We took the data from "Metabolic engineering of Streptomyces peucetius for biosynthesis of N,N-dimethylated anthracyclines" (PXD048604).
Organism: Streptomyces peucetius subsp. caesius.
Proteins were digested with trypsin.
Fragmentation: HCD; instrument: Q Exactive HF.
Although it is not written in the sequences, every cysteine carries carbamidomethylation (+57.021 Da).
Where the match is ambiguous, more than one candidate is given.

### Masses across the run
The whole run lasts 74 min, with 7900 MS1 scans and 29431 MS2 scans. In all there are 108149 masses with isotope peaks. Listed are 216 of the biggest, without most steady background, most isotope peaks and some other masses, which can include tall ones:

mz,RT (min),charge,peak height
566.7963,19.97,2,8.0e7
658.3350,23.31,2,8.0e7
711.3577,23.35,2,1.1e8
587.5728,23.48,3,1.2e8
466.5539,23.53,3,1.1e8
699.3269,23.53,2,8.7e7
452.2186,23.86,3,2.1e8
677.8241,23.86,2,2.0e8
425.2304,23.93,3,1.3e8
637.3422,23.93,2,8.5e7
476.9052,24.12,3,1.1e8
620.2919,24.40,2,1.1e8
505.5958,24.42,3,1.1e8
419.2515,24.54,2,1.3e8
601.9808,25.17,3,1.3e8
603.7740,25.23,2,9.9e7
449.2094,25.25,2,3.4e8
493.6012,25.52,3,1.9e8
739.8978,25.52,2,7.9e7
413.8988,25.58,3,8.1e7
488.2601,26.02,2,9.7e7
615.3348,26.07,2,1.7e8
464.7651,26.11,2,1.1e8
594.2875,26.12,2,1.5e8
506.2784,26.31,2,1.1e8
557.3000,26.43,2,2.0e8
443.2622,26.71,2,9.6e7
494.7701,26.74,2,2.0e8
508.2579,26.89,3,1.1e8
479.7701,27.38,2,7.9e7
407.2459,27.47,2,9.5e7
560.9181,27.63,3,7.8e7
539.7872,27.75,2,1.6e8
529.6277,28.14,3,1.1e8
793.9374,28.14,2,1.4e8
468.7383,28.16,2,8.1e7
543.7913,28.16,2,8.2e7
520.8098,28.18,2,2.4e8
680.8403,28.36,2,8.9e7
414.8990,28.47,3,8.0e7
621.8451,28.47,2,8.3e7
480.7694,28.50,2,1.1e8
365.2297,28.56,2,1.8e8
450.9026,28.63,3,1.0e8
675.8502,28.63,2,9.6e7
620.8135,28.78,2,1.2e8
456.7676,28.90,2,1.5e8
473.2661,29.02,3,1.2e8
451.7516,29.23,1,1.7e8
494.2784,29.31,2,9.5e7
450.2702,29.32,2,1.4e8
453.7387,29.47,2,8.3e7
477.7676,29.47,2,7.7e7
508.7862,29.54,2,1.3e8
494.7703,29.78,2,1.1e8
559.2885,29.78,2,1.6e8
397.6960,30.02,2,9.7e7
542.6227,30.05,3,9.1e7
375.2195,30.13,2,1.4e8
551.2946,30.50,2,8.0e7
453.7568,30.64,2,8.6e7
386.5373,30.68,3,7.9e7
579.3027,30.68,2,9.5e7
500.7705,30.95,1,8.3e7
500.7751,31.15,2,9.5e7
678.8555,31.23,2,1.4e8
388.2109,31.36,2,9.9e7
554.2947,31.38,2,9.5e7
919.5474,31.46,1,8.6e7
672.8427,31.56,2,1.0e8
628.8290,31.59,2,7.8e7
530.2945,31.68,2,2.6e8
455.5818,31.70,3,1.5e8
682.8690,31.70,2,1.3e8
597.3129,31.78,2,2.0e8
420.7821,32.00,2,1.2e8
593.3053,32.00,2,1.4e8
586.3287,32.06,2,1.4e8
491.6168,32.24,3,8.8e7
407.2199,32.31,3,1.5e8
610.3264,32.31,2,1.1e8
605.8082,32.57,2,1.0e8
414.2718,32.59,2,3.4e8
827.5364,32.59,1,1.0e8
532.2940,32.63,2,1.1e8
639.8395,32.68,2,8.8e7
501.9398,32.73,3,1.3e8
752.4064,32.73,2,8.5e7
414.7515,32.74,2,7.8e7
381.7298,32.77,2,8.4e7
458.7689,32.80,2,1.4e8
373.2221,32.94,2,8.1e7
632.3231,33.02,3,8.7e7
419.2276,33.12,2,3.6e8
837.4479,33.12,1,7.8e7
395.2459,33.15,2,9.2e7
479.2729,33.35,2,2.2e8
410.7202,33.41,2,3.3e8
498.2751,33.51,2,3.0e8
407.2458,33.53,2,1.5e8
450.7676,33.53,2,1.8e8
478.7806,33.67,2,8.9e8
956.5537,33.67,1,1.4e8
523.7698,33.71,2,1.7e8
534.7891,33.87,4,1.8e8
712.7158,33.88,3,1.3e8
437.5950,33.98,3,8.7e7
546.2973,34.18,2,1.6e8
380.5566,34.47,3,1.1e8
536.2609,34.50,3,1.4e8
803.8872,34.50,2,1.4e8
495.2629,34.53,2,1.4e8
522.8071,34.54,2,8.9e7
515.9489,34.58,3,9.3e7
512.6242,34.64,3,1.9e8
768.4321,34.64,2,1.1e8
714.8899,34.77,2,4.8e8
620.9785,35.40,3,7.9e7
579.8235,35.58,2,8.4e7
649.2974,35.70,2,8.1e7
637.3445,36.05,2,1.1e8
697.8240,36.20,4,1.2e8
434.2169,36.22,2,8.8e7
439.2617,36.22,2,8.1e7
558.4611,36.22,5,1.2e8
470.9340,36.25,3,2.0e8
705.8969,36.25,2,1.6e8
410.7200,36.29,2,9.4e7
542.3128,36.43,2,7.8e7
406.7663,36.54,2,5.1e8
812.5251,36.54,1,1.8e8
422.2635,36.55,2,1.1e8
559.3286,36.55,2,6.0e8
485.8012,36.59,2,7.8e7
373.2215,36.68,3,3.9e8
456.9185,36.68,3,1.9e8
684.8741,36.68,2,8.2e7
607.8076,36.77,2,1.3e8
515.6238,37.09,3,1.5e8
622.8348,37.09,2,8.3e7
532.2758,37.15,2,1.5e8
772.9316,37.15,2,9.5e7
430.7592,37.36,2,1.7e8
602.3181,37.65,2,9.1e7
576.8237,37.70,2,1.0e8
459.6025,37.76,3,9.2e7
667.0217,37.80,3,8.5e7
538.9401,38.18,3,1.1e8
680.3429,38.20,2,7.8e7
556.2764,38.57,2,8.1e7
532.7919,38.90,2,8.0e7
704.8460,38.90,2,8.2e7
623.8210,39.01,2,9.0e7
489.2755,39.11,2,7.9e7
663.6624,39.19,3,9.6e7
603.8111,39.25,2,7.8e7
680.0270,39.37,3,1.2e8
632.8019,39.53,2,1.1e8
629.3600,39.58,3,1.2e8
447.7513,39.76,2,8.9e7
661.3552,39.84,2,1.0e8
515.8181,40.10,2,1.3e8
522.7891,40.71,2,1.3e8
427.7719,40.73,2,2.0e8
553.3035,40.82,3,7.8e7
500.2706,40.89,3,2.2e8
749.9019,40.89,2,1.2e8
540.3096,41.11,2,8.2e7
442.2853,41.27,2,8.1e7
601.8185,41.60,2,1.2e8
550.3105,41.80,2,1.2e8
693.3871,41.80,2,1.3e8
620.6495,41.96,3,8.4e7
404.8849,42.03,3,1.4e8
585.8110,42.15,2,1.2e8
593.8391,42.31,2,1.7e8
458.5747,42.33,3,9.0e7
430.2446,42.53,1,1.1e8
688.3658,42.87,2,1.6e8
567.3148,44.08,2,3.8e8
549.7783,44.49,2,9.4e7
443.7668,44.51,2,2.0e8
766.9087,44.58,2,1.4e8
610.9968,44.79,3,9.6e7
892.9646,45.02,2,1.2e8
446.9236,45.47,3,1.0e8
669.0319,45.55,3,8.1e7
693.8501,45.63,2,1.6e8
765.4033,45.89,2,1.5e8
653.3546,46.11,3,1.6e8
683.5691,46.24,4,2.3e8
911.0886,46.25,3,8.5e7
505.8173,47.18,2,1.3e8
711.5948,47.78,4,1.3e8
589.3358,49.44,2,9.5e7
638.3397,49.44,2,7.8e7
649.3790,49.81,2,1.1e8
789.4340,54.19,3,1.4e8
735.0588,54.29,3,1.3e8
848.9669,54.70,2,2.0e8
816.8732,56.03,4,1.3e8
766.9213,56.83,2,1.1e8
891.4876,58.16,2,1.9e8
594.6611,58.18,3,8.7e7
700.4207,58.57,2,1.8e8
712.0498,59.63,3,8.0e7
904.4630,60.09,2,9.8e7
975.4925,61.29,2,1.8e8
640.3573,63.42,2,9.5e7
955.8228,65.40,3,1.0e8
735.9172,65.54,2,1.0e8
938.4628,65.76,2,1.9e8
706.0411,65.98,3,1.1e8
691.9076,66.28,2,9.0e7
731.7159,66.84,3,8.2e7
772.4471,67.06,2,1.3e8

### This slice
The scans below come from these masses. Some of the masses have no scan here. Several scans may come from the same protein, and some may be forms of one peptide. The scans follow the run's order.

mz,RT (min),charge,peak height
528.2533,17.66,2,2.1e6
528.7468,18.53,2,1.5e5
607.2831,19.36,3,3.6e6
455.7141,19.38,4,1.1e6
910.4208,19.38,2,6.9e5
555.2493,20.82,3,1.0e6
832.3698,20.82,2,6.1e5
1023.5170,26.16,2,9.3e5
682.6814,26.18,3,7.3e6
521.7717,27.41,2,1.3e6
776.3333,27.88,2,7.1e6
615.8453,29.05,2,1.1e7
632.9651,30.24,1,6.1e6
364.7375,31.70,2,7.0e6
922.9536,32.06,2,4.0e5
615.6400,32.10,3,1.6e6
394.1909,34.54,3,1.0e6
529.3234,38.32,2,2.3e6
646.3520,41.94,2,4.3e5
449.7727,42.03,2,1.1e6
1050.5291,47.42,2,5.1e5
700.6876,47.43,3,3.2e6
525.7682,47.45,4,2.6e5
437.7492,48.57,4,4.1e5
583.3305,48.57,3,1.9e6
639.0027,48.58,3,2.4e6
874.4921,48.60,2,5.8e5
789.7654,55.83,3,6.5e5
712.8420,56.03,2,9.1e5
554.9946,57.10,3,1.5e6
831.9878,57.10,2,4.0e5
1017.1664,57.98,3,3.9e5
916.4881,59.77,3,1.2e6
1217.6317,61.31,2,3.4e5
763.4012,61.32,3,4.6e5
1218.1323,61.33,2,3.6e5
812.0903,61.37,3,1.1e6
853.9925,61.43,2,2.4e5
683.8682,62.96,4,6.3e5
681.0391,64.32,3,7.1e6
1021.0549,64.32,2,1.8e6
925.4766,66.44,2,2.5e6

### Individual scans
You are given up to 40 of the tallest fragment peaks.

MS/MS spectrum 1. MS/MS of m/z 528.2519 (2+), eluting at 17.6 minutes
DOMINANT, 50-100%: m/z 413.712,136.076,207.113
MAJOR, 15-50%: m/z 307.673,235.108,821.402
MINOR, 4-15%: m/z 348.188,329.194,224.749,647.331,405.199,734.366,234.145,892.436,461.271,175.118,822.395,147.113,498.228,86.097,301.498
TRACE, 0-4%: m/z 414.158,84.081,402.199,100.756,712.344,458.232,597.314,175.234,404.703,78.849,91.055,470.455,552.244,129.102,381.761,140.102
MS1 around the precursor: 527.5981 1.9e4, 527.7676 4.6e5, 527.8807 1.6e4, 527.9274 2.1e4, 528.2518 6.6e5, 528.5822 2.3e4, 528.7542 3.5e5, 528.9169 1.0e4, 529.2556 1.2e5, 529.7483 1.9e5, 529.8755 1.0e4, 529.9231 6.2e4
Marked peaks: 147.113 y1; 234.145 y2; 348.188 y3; 461.271 y4; 647.331 y6; 734.366 y7; 821.402 y8; 892.436 y9; 235.108 b2; 129.102 y1-H2O; 402.199 y8-H2O++; 207.113 a2; 84.081 imm. K-NH3; 86.097 imm. L/I; 136.076 imm. Y
Best match: YASSGEINSK
Match confidence: fairly high

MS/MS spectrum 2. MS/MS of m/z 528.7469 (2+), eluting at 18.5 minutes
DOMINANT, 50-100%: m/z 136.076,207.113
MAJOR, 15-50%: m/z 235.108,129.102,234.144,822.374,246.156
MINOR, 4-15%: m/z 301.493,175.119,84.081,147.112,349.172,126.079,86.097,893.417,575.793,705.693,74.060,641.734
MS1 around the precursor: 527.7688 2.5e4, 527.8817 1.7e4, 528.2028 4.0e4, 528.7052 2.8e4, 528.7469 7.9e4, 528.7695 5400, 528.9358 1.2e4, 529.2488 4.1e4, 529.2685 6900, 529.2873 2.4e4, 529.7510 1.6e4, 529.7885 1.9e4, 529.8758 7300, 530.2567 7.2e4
Compared with scan 1, this peptide measures about 0.99 Da heavier. Shared peaks include that scan's b2, y1 and y2. Moved by the same mass: scan 1's y3 to 349.172, y8 to 822.374, y9 to 893.417.
Marked peaks: 147.112 y1; 234.144 y2; 349.172 y3; 822.374 y8; 893.417 y9; 235.108 b2; 129.102 y1-H2O; 207.113 a2; 84.081 imm. K-NH3; 86.097 imm. L/I; 136.076 imm. Y
Best match: YASSGEIN[Deamidated]SK
Match confidence: high

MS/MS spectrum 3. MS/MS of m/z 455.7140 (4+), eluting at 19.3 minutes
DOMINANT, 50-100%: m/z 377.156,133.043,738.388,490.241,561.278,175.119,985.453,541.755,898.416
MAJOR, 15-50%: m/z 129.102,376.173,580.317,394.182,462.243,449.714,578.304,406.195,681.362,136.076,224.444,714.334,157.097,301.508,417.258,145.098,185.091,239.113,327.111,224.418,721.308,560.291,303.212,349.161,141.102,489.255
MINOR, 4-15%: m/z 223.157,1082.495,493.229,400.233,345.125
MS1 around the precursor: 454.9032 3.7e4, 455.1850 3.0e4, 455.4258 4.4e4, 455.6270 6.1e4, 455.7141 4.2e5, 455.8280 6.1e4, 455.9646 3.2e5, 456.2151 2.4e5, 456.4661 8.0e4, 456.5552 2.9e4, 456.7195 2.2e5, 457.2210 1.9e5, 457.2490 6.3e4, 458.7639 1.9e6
Marked peaks: 175.119 y1; 303.212 y2; 417.258 y3; 580.317 y4; 681.362 y5; 738.388 y6; 898.416 y7; 449.714 y7++; 985.453 y8; 493.229 y8++; 1082.495 y9; 541.755 y9++; 394.182 b3; 578.304 b5; 400.233 y3-NH3; 239.113 b2-H2O; 376.173 b3-H2O; 377.156 b3-NH3; 489.255 b4-H2O; 490.241 b4-NH3; 560.291 b5-H2O; 561.278 b5-NH3; 721.308 b6-NH3; 157.097 int. PS-CO; 185.091 int. PS; 327.111 int. CPS-H2O; 345.125 int. CPS; 133.043 imm. C(cam); 136.076 imm. Y
Best match: QQHIACPSCGTYNKR
Match confidence: high
Protein: Large ribosomal subunit protein bL32 (rpmF, A0ABY6ICC6)

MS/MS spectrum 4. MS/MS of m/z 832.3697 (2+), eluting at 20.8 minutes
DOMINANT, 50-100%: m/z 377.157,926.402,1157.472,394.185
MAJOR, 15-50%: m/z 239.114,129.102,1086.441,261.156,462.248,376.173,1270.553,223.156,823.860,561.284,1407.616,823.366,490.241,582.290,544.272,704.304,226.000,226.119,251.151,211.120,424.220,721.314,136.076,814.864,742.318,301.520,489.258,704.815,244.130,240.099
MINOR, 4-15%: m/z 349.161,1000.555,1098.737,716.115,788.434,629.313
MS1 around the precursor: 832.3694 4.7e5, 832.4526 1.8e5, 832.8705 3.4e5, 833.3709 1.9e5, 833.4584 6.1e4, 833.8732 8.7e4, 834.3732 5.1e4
Compared with scan 3, this peptide measures about 156.10 Da lighter. Recurring here: scan 3's b3. Shifted by that mass: that scan's y3 to 261.156 (y2 here), y4 to 424.220 (y3 here), y6 to 582.290 (y5 here), y7 to 742.318 (y6 here), y9 to 926.402 (y8 here).
Marked peaks: 261.156 y2; 424.220 y3; 582.290 y5; 742.318 y6; 926.402 y8; 1086.441 y9; 1157.472 y10; 1270.553 y11; 1407.616 y12; 704.304 y12++; 394.185 b3; 129.102 y1-H2O; 244.130 y2-NH3; 239.114 b2-H2O; 240.099 b2-NH3; 376.173 b3-H2O; 377.157 b3-NH3; 489.258 b4-H2O; 490.241 b4-NH3; 561.284 b5-NH3; 721.314 b6-NH3; 823.366 p-H2O++; 823.860 p-NH3++; 223.156 int. HI-CO; 251.151 int. HI; 136.076 imm. Y
Best match: QQHIACPSCGTYNK
Match confidence: high
Protein: Large ribosomal subunit protein bL32 (rpmF, A0ABY6ICC6)

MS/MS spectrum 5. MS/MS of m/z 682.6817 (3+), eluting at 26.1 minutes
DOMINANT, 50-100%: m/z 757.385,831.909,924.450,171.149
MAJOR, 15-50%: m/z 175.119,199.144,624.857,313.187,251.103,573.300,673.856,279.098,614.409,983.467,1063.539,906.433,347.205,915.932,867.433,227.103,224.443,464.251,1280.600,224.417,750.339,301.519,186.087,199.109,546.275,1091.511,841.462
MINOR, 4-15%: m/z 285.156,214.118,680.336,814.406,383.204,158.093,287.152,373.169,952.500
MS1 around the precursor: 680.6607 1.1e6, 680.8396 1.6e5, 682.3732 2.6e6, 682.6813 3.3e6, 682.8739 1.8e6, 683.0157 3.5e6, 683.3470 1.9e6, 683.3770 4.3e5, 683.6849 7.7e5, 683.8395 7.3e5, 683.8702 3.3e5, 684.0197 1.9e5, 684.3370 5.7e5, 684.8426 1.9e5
Marked peaks: 175.119 y1; 347.205 y3; 573.300 y5; 287.152 y5++; 757.385 y7; 983.467 y9; 1280.600 y12; 831.909 y15++; 867.433 y16++; 924.450 y17++; 199.144 b2; 313.187 b3; 1063.539 b10; 158.093 y1-NH3; 915.932 y17-NH3++; 464.251 b5-NH3; 171.149 a2; 186.087 int. NA; 199.109 int. PE-CO; 214.118 int. VN; 227.103 int. PE; 285.156 int. VNA; 383.204 int. PER; 680.336 int. PERPAE
Best match: VVNAPERPAEPEPSPEATR
Match confidence: high

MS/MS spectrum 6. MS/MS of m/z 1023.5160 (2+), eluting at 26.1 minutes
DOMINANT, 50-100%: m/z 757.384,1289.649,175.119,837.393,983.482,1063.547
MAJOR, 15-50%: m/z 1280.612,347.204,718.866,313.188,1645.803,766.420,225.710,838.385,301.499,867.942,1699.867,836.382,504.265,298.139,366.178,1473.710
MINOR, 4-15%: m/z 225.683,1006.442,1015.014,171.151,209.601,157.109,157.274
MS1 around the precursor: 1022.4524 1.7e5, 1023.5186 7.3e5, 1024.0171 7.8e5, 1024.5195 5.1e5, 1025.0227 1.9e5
Same neutral mass as scan 5, at another charge and at about the same time. Shared peaks include that scan's b3, b10, y1, y3, y7, y9 and y12.
Marked peaks: 175.119 y1; 347.204 y3; 757.384 y7; 983.482 y9; 1280.612 y12; 718.866 y13++; 313.188 b3; 766.420 b7; 1063.547 b10; 1289.649 b12; 157.109 y1-H2O; 171.151 a2; 298.139 int. APE
Best match: VVNAPERPAEPEPSPEATR
Match confidence: fairly high

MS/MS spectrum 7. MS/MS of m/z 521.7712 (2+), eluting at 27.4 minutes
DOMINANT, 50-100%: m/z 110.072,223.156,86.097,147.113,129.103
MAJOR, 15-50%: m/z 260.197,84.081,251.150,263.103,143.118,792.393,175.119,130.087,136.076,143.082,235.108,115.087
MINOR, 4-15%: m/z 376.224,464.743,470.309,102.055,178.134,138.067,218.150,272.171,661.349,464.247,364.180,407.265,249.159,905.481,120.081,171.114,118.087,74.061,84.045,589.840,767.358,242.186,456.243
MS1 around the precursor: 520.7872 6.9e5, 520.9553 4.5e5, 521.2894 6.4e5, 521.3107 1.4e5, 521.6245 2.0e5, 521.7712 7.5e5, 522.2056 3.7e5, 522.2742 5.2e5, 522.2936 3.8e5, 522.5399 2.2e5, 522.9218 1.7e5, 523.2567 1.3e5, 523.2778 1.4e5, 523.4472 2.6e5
Marked peaks: 147.113 y1; 218.150 y2; 376.224 y4; 661.349 y7; 792.393 y8; 905.481 y9; 251.150 b2; 129.103 y1-H2O; 130.087 y1-NH3; 364.180 b3-H2O; 223.156 a2; 143.118 int. GL-CO; 171.114 int. GL; 74.061 imm. T; 84.081 imm. K-NH3; 86.097 imm. L/I; 110.072 imm. H
Best match: HIMGLDGTAK
Match confidence: high

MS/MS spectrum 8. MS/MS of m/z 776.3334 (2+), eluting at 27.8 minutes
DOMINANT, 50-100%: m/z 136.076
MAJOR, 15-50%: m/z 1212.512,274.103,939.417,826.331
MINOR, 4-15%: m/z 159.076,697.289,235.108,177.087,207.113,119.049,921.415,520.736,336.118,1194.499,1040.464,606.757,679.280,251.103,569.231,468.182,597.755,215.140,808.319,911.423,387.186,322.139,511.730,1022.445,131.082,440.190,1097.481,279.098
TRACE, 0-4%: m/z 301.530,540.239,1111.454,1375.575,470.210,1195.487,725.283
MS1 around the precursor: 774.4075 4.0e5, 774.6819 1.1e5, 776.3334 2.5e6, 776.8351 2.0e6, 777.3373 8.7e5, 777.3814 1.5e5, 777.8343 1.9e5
Marked peaks: 177.087 y2; 159.076 b2; 274.103 b3; 468.182 b5; 569.231 b6; 697.289 b8; 826.331 b9; 939.417 b10; 470.210 b10++; 1040.464 b11; 520.736 b11++; 1097.481 b12; 1212.512 b13; 606.757 b13++; 1375.575 b14; 322.139 y3-H2O; 679.280 b8-H2O; 808.319 b9-H2O; 1022.445 b11-H2O; 511.730 b11-H2O++; 540.239 b12-H2O++; 1194.499 b13-H2O; 597.755 b13-H2O++; 131.082 a2; 440.190 a5; 911.423 a10; 207.113 int. YA-CO; 215.140 int. LT; 235.108 int. YA; 251.103 int. DY-CO; 279.098 int. DY; 336.118 int. GDY; 387.186 int. LTGD; 136.076 imm. Y
Best match: TGDGHTGAELTGDYAS
Match confidence: high

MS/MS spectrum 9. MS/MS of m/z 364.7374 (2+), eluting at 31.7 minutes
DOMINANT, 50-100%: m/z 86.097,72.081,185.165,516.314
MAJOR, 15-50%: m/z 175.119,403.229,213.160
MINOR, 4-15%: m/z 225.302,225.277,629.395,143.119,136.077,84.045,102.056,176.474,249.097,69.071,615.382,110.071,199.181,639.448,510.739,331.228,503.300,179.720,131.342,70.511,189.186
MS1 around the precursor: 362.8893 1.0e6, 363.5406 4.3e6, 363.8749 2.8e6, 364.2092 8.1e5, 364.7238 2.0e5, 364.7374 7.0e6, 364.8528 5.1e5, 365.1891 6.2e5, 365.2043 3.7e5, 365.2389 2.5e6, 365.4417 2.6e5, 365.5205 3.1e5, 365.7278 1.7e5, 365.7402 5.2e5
Marked peaks: nothing assigned
Best match: no confident match

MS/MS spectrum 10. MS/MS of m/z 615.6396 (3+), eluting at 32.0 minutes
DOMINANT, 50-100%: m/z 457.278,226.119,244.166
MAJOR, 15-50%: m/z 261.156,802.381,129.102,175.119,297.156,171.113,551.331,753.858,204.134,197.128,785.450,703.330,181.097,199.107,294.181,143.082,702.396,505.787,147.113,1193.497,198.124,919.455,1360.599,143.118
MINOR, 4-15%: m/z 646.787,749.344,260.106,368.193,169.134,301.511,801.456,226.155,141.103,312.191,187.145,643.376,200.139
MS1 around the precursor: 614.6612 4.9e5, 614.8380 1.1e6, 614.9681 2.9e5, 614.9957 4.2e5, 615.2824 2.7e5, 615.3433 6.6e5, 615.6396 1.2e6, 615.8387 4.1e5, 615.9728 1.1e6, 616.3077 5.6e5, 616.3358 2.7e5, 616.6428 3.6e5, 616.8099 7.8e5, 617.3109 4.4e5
Marked peaks: 147.113 y1; 244.166 y2; 1193.497 y9; 646.787 y10++; 703.330 y11++; 753.858 y12++; 802.381 y13++; 143.082 b2; 129.102 y1-H2O; 226.155 y2-H2O; 294.181 int. PTL-H2O; 312.191 int. PTL
Best match: AAVPTLVSCERCQEPK
Match confidence: high
Protein: Large ribosomal subunit protein bL32 (rpmF, A0ABY6ICC6)

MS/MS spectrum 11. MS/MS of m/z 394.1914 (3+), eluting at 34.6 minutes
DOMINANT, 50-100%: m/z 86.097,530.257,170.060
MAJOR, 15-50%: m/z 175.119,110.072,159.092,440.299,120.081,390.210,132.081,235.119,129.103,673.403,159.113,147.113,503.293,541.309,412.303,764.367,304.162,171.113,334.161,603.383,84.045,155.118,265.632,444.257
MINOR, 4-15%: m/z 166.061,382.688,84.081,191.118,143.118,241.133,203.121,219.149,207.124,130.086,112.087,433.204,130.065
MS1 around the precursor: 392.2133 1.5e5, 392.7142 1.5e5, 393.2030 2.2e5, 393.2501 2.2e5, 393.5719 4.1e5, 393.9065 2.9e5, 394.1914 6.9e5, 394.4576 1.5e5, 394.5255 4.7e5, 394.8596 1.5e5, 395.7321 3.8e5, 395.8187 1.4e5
Marked peaks: 175.119 y1; 304.162 y2; 433.204 y3; 530.257 y4; 265.632 y4++; 334.161 y5++; 764.367 y6; 382.688 y6++; 84.045 imm. E-H2O; 110.072 imm. H; 112.087 imm. R-NH3; 159.092 imm. W
Best match: WVMPHPEER
Match confidence: high

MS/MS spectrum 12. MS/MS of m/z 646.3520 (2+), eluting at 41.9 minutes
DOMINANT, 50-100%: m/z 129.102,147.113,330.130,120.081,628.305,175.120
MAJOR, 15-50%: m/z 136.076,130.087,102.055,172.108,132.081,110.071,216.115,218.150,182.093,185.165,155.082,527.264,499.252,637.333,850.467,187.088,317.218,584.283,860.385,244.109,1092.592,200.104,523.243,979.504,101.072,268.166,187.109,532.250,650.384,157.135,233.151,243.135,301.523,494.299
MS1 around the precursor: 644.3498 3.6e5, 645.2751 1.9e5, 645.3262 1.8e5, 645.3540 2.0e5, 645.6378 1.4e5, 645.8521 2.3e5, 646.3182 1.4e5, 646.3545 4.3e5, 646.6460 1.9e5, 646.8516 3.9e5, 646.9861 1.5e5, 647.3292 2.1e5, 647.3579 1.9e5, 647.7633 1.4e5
Marked peaks: 147.113 y1; 494.299 y4; 650.384 y6; 850.467 y8; 979.504 y9; 1092.592 y10; 200.104 b2; 129.102 y1-H2O; 130.087 y1-NH3; 182.093 b2-H2O; 101.072 a1; 172.108 a2; 637.333 p-H2O++; 330.130 int. EEA; 102.055 imm. E; 120.081 imm. F
Best match: QALEEAGVTFVK
Match confidence: high

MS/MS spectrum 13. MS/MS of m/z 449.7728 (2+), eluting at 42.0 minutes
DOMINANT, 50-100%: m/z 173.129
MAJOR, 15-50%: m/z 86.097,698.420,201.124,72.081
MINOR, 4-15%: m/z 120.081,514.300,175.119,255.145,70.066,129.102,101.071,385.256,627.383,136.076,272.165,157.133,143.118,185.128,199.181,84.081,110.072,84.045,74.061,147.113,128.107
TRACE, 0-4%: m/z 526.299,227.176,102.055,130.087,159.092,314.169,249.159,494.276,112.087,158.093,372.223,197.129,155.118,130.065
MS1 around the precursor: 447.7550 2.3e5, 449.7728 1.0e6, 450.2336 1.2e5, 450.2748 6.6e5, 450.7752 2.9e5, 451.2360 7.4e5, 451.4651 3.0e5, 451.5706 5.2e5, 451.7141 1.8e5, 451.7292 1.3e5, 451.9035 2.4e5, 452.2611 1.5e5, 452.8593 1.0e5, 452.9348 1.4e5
Marked peaks: 175.119 y1; 385.256 y3; 514.300 y4; 698.420 y6; 201.124 b2; 158.093 y1-NH3; 255.145 y2-NH3; 74.061 a1; 173.129 a2; 157.133 int. AL-CO; 185.128 int. AL; 314.169 int. ALE; 70.066 imm. P; 72.081 imm. V; 84.045 imm. E-H2O; 86.097 imm. L/I; 102.055 imm. E; 112.087 imm. R-NH3
Best match: TVALELPR
Match confidence: high

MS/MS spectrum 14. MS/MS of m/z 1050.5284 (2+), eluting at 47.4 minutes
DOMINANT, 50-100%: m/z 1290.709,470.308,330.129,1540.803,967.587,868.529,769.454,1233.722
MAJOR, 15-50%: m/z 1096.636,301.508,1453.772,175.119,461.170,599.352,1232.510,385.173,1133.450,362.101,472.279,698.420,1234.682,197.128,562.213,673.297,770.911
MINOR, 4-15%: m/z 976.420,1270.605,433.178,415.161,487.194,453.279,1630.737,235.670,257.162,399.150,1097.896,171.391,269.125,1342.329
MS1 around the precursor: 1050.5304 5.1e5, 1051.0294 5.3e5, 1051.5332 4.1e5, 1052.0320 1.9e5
Marked peaks: 175.119 y1; 470.308 y4; 599.352 y5; 698.420 y6; 769.454 y7; 868.529 y8; 967.587 y9; 1096.636 y10; 1290.709 y12; 1453.772 y13; 1540.803 y14; 770.911 y14++; 330.129 b3; 461.170 b4; 1133.450 b10; 1232.510 b11; 1630.737 b15; 257.162 y2-NH3; 453.279 y4-NH3; 197.128 int. PV; 362.101 int. DDM; 487.194 int. YGHE
Best match: VDDMVSYGHEVVAVEPVVR
Match confidence: high

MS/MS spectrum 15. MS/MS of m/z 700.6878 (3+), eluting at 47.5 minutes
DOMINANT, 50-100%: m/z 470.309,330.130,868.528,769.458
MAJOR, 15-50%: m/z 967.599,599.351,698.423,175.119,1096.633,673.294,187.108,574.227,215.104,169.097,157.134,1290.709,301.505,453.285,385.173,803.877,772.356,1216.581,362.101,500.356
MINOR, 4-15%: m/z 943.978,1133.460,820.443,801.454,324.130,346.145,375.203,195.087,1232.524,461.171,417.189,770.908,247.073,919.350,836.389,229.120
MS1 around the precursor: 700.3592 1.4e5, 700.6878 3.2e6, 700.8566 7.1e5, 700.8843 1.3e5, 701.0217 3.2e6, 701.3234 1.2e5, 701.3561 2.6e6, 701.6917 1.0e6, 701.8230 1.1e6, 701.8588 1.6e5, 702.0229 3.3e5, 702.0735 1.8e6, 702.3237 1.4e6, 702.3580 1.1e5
Same neutral mass as scan 14, at another charge and at about the same time. The peaks in common include scan 14's y5, y6, y7, y8, y9, y10, y12 and y14++.
Marked peaks: 175.119 y1; 470.309 y4; 599.351 y5; 698.423 y6; 769.458 y7; 868.528 y8; 967.599 y9; 1096.633 y10; 1290.709 y12; 770.908 y14++; 820.443 y15++; 215.104 b2; 330.130 b3; 461.171 b4; 1133.460 b10; 1232.524 b11; 453.285 y4-NH3; 187.108 a2; 195.087 int. GH; 229.120 int. EV; 247.073 int. DM; 324.130 int. GHE; 346.145 int. DMV; 362.101 int. DDM
Best match: VDDMVSYGHEVVAVEPVVR
Match confidence: high

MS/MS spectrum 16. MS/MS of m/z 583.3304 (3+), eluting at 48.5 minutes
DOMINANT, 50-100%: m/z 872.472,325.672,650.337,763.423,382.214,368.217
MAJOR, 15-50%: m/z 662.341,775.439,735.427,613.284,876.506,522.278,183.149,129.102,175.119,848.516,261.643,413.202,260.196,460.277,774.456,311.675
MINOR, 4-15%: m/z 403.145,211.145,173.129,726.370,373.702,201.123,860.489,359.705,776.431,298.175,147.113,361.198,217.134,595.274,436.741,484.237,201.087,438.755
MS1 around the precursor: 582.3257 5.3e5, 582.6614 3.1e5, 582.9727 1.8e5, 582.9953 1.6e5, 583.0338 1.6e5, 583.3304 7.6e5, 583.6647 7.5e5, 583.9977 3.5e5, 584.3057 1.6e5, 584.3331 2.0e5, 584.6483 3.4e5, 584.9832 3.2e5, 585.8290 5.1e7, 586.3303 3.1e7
Marked peaks: 147.113 y1; 260.196 y2; 460.277 y4; 662.341 y6; 872.472 y8; 436.741 y8++; 522.278 b4; 261.643 b4++; 650.337 b5; 325.672 b5++; 763.423 b6; 382.214 b6++; 876.506 b7; 438.755 b7++; 129.102 y1-H2O; 373.702 b6-NH3++; 735.427 a6; 848.516 a7; 173.129 int. LS-CO; 183.149 int. LP-CO; 201.087 int. AE; 201.123 int. LS; 211.145 int. LP; 298.175 int. PLS; 403.145 int. SDAE; 413.202 int. PLSD; 484.237 int. PLSDA; 613.284 int. PLSDAE
Best match: HRLDQLLPLSDAEIK
Match confidence: high

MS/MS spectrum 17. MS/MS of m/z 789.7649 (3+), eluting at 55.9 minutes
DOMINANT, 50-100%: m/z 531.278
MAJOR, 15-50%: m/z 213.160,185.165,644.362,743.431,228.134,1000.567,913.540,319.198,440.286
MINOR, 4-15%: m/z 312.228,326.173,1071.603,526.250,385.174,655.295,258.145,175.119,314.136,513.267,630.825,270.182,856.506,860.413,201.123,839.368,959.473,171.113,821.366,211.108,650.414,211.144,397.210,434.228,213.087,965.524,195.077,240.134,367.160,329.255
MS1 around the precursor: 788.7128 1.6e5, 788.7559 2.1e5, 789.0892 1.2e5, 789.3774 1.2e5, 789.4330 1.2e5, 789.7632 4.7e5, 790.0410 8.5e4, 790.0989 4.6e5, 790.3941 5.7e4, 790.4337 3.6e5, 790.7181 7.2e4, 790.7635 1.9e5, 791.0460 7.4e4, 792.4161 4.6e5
Marked peaks: nothing assigned
Best match: unassigned

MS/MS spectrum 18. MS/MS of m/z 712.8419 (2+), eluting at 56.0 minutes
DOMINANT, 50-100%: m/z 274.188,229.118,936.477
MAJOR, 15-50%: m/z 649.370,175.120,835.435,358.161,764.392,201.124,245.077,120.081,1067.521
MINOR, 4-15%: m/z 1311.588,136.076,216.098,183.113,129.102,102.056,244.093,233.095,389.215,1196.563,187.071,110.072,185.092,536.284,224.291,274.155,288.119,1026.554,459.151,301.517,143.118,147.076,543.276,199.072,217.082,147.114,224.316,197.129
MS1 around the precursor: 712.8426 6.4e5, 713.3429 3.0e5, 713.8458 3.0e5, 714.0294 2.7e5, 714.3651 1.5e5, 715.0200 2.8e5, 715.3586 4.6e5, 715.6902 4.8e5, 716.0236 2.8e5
Marked peaks: 175.120 y1; 274.188 y2; 389.215 y3; 536.284 y4; 649.370 y5; 764.392 y6; 835.435 y7; 936.477 y8; 1067.521 y9; 1196.563 y10; 1311.588 y11; 229.118 b2; 358.161 b3; 201.124 a2; 187.071 int. AD; 217.082 int. DE-CO; 233.095 int. MT; 245.077 int. DE; 288.119 int. TAD; 102.056 imm. E; 120.081 imm. F
Best match: IDEMTADLFDVR
Match confidence: high
Protein: DUF2993 domain-containing protein (OGH68_16890, A0ABY6I7M3)

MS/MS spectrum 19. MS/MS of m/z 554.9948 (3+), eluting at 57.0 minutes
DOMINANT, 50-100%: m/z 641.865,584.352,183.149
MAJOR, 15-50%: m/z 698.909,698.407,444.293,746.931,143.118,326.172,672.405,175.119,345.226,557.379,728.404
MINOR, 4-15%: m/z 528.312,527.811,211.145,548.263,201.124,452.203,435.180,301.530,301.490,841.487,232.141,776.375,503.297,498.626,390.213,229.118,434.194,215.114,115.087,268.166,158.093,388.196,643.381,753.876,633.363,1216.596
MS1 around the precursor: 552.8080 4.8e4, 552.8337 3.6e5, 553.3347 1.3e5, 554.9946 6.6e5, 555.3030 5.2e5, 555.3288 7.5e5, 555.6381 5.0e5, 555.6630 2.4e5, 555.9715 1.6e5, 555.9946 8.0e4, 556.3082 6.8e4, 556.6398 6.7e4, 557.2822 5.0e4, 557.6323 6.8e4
Marked peaks: 175.119 y1; 390.213 y4; 503.297 y5; 728.404 y7; 841.487 y8; 527.811 y10++; 584.352 y11++; 641.865 y12++; 698.407 y13++; 746.931 y14++; 268.166 b3; 158.093 y1-NH3; 143.118 a2; 183.149 int. LP-CO; 201.124 int. LS; 211.145 int. LP; 229.118 int. LD; 326.172 int. PLD; 528.312 y10++ M+1; 698.909 y13++ M+1
Best match: GLPLDLGRLPQLSGAR
Match confidence: high
Further peaks fit a co-eluting peptide: QWHIIDAQDIVLGR [z=3] - 232.141 y2; 345.226 y3; 444.293 y4; 452.203 b3; 557.379 y5; 672.405 y6

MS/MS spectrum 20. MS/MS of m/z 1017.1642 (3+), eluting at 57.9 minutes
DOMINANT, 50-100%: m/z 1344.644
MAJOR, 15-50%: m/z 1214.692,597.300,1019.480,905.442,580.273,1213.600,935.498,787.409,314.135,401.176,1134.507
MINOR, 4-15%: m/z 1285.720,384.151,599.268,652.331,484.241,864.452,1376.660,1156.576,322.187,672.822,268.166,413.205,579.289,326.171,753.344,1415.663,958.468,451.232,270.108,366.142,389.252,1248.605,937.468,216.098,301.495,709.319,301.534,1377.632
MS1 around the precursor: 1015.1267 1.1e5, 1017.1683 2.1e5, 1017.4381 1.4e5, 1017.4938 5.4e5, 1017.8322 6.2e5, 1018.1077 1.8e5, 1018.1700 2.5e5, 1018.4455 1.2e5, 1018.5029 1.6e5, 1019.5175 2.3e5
Marked peaks: 322.187 y2; 451.232 y3; 580.273 y4; 709.319 y5; 905.442 y7; 1019.480 y8; 1134.507 y9; 1344.644 y11; 672.822 y11++; 1415.663 y12; 216.098 b3; 401.176 b5; 597.300 b7; 864.452 b10; 935.498 b11; 1248.605 b14; 384.151 b5-NH3; 579.289 b7-H2O; 268.166 int. APV; 314.135 int. PTD; 326.171 int. PLD; 413.205 int. PTDV; 484.241 int. PTDVA; 599.268 int. PTDVAD
Best match: TGGNAPVPAVAPTDVADTAPLDNPVEEEFR
Match confidence: high

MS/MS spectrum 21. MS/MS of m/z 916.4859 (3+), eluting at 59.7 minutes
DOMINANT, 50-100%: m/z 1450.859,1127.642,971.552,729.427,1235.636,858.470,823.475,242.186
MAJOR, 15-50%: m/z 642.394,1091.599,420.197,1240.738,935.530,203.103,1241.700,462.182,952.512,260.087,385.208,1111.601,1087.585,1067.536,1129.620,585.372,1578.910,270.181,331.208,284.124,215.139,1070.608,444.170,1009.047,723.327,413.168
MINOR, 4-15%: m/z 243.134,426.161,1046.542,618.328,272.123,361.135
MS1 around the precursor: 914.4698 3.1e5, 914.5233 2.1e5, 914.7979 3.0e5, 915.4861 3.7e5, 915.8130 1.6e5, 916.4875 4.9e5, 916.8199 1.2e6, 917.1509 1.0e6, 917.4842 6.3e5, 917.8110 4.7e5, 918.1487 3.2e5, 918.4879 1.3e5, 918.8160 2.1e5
Marked peaks: 585.372 y5; 642.394 y6; 729.427 y7; 858.470 y8; 971.552 y9; 1127.642 y11; 1450.859 y14; 1578.910 y15; 935.530 y18++; 1009.047 y19++; 203.103 b2; 462.182 b5; 272.123 b3-H2O; 444.170 b5-H2O; 215.139 int. TI; 243.134 int. LE; 260.087 int. SGD; 270.181 int. IGV; 361.135 int. TSGD; 385.208 int. DIGV; 420.197 int. PGHQ
Best match: TTSGDIGVM[Oxidation]PGHQPLLGVLESGPVTIR
Match confidence: high

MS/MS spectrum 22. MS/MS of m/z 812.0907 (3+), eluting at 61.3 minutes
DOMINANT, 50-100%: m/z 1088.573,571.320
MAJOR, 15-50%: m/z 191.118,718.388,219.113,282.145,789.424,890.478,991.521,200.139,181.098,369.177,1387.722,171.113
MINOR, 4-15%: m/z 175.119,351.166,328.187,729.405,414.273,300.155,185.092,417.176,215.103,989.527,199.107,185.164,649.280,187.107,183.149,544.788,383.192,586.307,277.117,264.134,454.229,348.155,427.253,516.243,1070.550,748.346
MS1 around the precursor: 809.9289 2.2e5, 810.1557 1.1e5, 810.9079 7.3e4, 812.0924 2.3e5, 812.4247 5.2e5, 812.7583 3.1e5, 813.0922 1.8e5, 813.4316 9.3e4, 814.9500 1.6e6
Marked peaks: 175.119 y1; 181.098 y3++; 571.320 y5; 718.388 y6; 789.424 y7; 890.478 y8; 991.521 y9; 1088.573 y10; 544.788 y10++; 1387.722 y13; 219.113 b2; 348.155 b3; 649.280 b6; 748.346 b7; 586.307 y11-H2O++; 417.176 b4-H2O; 516.243 b5-H2O; 191.118 a2; 171.113 int. IG; 185.092 int. SP; 187.107 int. SV; 199.107 int. PT; 215.103 int. VD; 277.117 int. FE; 282.145 int. PTT-H2O; 300.155 int. PTT; 328.187 int. DVI; 427.253 int. VDVI
Best match: AFESVDVIVSPTTPTTAFPIGER
Match confidence: high

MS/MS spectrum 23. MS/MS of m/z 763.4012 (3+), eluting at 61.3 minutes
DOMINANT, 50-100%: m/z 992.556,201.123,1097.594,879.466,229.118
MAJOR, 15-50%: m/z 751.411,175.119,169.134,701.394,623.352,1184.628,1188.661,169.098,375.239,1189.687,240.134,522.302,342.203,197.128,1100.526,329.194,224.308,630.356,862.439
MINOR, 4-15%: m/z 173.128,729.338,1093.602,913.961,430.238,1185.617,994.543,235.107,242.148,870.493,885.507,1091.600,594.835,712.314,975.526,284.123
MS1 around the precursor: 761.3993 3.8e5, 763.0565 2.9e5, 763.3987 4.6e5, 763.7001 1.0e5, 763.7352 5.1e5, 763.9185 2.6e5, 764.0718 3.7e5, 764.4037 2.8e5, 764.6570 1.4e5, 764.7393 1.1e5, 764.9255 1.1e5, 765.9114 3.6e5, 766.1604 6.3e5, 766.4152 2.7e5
Marked peaks: 175.119 y1; 375.239 y3; 522.302 y4; 623.352 y5; 751.411 y6; 879.466 y7; 992.556 y8; 1091.600 y9; 1188.661 y10; 594.835 y10++; 201.123 b2; 729.338 b7; 1100.526 b11; 862.439 y7-NH3; 975.526 y8-NH3; 240.134 b3-H2O; 712.314 b7-NH3; 173.128 a2; 169.134 int. PV-CO; 197.128 int. PV; 235.107 int. FS; 242.148 int. LQ
Best match: VTGNDELLGSNPVLQQTFSIR
Match confidence: high
Further peaks fit a co-eluting peptide: DLLSPDALASLTPGR [z=2] - 229.118 b2; 329.194 y3; 342.203 b3; 430.238 y4; 630.356 y6; 701.394 y7; 1097.594 y11; 1184.628 y12

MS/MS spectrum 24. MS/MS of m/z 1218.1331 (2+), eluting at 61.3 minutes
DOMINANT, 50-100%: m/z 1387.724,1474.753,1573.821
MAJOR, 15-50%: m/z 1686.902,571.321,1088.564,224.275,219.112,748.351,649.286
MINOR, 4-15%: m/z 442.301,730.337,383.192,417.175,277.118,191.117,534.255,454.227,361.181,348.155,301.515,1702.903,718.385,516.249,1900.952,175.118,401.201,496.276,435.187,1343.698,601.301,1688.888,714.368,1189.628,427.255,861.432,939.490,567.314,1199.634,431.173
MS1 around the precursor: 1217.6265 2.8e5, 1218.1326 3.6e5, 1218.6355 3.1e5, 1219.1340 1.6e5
Marked peaks: 175.118 y1; 361.181 y3; 571.321 y5; 718.385 y6; 1088.564 y10; 1189.628 y11; 1387.724 y13; 1474.753 y14; 1573.821 y15; 1686.902 y16; 219.112 b2; 348.155 b3; 435.187 b4; 534.255 b5; 649.286 b6; 748.351 b7; 861.432 b8; 417.175 b4-H2O; 516.249 b5-H2O; 730.337 b7-H2O; 191.117 a2; 277.118 int. FE; 401.201 int. SVDV; 427.255 int. VDVI; 431.173 int. ESVD
Best match: AFESVDVIVSPTTPTTAFPIGER selected as M+1
Match confidence: high

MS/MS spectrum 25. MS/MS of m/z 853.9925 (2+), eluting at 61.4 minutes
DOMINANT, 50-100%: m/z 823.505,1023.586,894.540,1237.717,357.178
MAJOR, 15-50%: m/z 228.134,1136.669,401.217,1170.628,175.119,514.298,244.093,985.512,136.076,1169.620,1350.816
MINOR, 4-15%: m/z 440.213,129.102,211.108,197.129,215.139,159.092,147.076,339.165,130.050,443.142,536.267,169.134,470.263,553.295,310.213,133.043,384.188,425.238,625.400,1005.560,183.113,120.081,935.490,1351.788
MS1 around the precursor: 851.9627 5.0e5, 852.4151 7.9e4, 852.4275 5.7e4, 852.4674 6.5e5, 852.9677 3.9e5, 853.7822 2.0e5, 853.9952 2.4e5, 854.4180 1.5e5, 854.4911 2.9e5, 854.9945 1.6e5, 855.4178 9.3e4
Marked peaks: 175.119 y1; 401.217 y3; 514.298 y4; 823.505 y7; 894.540 y8; 1023.586 y9; 1136.669 y10; 1237.717 y11; 228.134 b2; 357.178 b3; 470.263 b4; 384.188 y3-NH3; 211.108 b2-NH3; 339.165 b3-H2O; 553.295 b5-H2O; 197.129 int. LT-H2O; 215.139 int. LT; 244.093 int. NE; 310.213 int. PLV
Best match: LNELTLEAPLVLPER
Match confidence: high

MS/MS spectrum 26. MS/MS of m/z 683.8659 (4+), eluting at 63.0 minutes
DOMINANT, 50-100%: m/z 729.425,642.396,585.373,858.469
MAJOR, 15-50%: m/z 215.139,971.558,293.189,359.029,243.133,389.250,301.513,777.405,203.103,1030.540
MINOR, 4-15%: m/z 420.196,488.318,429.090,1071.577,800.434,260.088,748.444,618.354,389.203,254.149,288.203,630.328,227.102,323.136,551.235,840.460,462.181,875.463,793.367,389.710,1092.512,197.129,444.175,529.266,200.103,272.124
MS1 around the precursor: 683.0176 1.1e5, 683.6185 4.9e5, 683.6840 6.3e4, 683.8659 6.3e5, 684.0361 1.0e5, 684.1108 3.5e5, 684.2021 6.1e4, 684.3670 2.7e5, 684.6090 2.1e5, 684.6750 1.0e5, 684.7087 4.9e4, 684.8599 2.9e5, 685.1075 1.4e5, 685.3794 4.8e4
Marked peaks: 288.203 y2; 389.250 y3; 488.318 y4; 585.373 y5; 293.189 y5++; 642.396 y6; 729.425 y7; 858.469 y8; 971.558 y9; 203.103 b2; 462.181 b5; 840.460 y8-H2O; 272.124 b3-H2O; 444.175 b5-H2O; 197.129 int. PV; 215.139 int. TI; 243.133 int. LE; 254.149 int. GPV; 260.088 int. SGD; 420.196 int. PGHQ
Best match: TTSGDIGVMPGHQPLLGVLESGPVTIR selected as M+1
Match confidence: low
Close rivals: TTSGDIGVMPGHQ[Deamidated]PLLGVLESGPVTIR (very low)
The extra dalton could be deamidation or an isotope peak.

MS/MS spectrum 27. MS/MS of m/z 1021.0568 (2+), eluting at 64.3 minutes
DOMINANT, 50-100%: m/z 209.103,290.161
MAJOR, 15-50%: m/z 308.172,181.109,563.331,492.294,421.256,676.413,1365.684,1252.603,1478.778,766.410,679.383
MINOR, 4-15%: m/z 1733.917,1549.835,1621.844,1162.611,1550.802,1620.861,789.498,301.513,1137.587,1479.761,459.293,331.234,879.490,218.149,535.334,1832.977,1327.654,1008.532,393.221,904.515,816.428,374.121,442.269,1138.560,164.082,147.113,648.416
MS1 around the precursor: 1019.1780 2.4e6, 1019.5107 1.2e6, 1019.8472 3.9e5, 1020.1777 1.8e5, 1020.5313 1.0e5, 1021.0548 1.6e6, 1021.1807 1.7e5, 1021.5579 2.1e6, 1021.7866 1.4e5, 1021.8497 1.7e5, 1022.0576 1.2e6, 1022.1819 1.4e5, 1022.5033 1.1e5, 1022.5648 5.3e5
Marked peaks: 147.113 y1; 218.149 y2; 331.234 y3; 459.293 y4; 679.383 y6; 766.410 y7; 879.490 y8; 1008.532 y9; 1137.587 y10; 1252.603 y11; 1365.684 y12; 1478.778 y13; 1620.861 y15; 1733.917 y16; 1832.977 y17; 209.103 b2; 308.172 b3; 421.256 b4; 492.294 b5; 563.331 b6; 676.413 b7; 789.498 b8; 904.515 b9; 1162.611 b11; 442.269 y4-NH3; 290.161 b3-H2O; 181.109 a2; 535.334 a6; 648.416 a7; 374.121 int. DEE
Best match: HAVLAALLDEELSGYQLAK
Match confidence: high

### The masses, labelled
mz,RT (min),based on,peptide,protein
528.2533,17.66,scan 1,YASSGEINSK,-
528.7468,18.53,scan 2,YASSGEIN[Deamidated]SK,-
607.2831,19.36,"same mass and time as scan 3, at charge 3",QQHIACPSCGTYNKR,rpmF
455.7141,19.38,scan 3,QQHIACPSCGTYNKR,rpmF
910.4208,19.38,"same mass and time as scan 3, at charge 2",QQHIACPSCGTYNKR,rpmF
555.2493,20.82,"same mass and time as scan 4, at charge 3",QQHIACPSCGTYNK,rpmF
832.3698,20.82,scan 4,QQHIACPSCGTYNK,rpmF
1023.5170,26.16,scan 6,VVNAPERPAEPEPSPEATR,-
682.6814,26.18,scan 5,VVNAPERPAEPEPSPEATR,-
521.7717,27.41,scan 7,HIMGLDGTAK,-
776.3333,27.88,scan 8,TGDGHTGAELTGDYAS,-
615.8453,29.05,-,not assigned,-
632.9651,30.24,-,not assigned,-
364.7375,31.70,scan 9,not assigned,-
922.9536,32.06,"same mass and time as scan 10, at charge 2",AAVPTLVSCERCQEPK,rpmF
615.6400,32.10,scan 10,AAVPTLVSCERCQEPK,rpmF
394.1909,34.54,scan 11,WVMPHPEER,-
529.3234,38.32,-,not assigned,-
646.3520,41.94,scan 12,QALEEAGVTFVK,-
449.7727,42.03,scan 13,TVALELPR,-
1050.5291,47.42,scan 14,VDDMVSYGHEVVAVEPVVR,-
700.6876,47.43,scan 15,VDDMVSYGHEVVAVEPVVR,-
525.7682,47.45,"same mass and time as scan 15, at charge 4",VDDMVSYGHEVVAVEPVVR,-
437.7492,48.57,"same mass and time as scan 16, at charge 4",HRLDQLLPLSDAEIK,-
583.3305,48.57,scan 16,HRLDQLLPLSDAEIK,-
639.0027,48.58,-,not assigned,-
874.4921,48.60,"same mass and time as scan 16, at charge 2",HRLDQLLPLSDAEIK,-
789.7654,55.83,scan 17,not assigned,-
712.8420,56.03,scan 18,IDEMTADLFDVR,DUF2993 domain-containing protein (A0ABY6I7M3)
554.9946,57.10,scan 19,GLPLDLGRLPQLSGAR,-
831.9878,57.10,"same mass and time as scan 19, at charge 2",GLPLDLGRLPQLSGAR,-
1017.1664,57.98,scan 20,TGGNAPVPAVAPTDVADTAPLDNPVEEEFR,-
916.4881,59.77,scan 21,TTSGDIGVM[Oxidation]PGHQPLLGVLESGPVTIR,-
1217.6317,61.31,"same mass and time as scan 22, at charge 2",AFESVDVIVSPTTPTTAFPIGER,-
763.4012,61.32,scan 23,VTGNDELLGSNPVLQQTFSIR,-
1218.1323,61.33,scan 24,AFESVDVIVSPTTPTTAFPIGER selected as M+1,-
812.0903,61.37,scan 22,AFESVDVIVSPTTPTTAFPIGER,-
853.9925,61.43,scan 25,LNELTLEAPLVLPER,-
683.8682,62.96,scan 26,TTSGDIGVMPGHQPLLGVLESGPVTIR selected as M+1 (uncertain),-
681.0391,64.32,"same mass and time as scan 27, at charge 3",HAVLAALLDEELSGYQLAK,-
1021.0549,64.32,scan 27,HAVLAALLDEELSGYQLAK,-
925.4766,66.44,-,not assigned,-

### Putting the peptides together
- Scans 3, 4 and 10: 3 peptides of Large ribosomal subunit protein bL32 (rpmF, A0ABY6ICC6). These scans cover residues 22-52 of its 57 residues.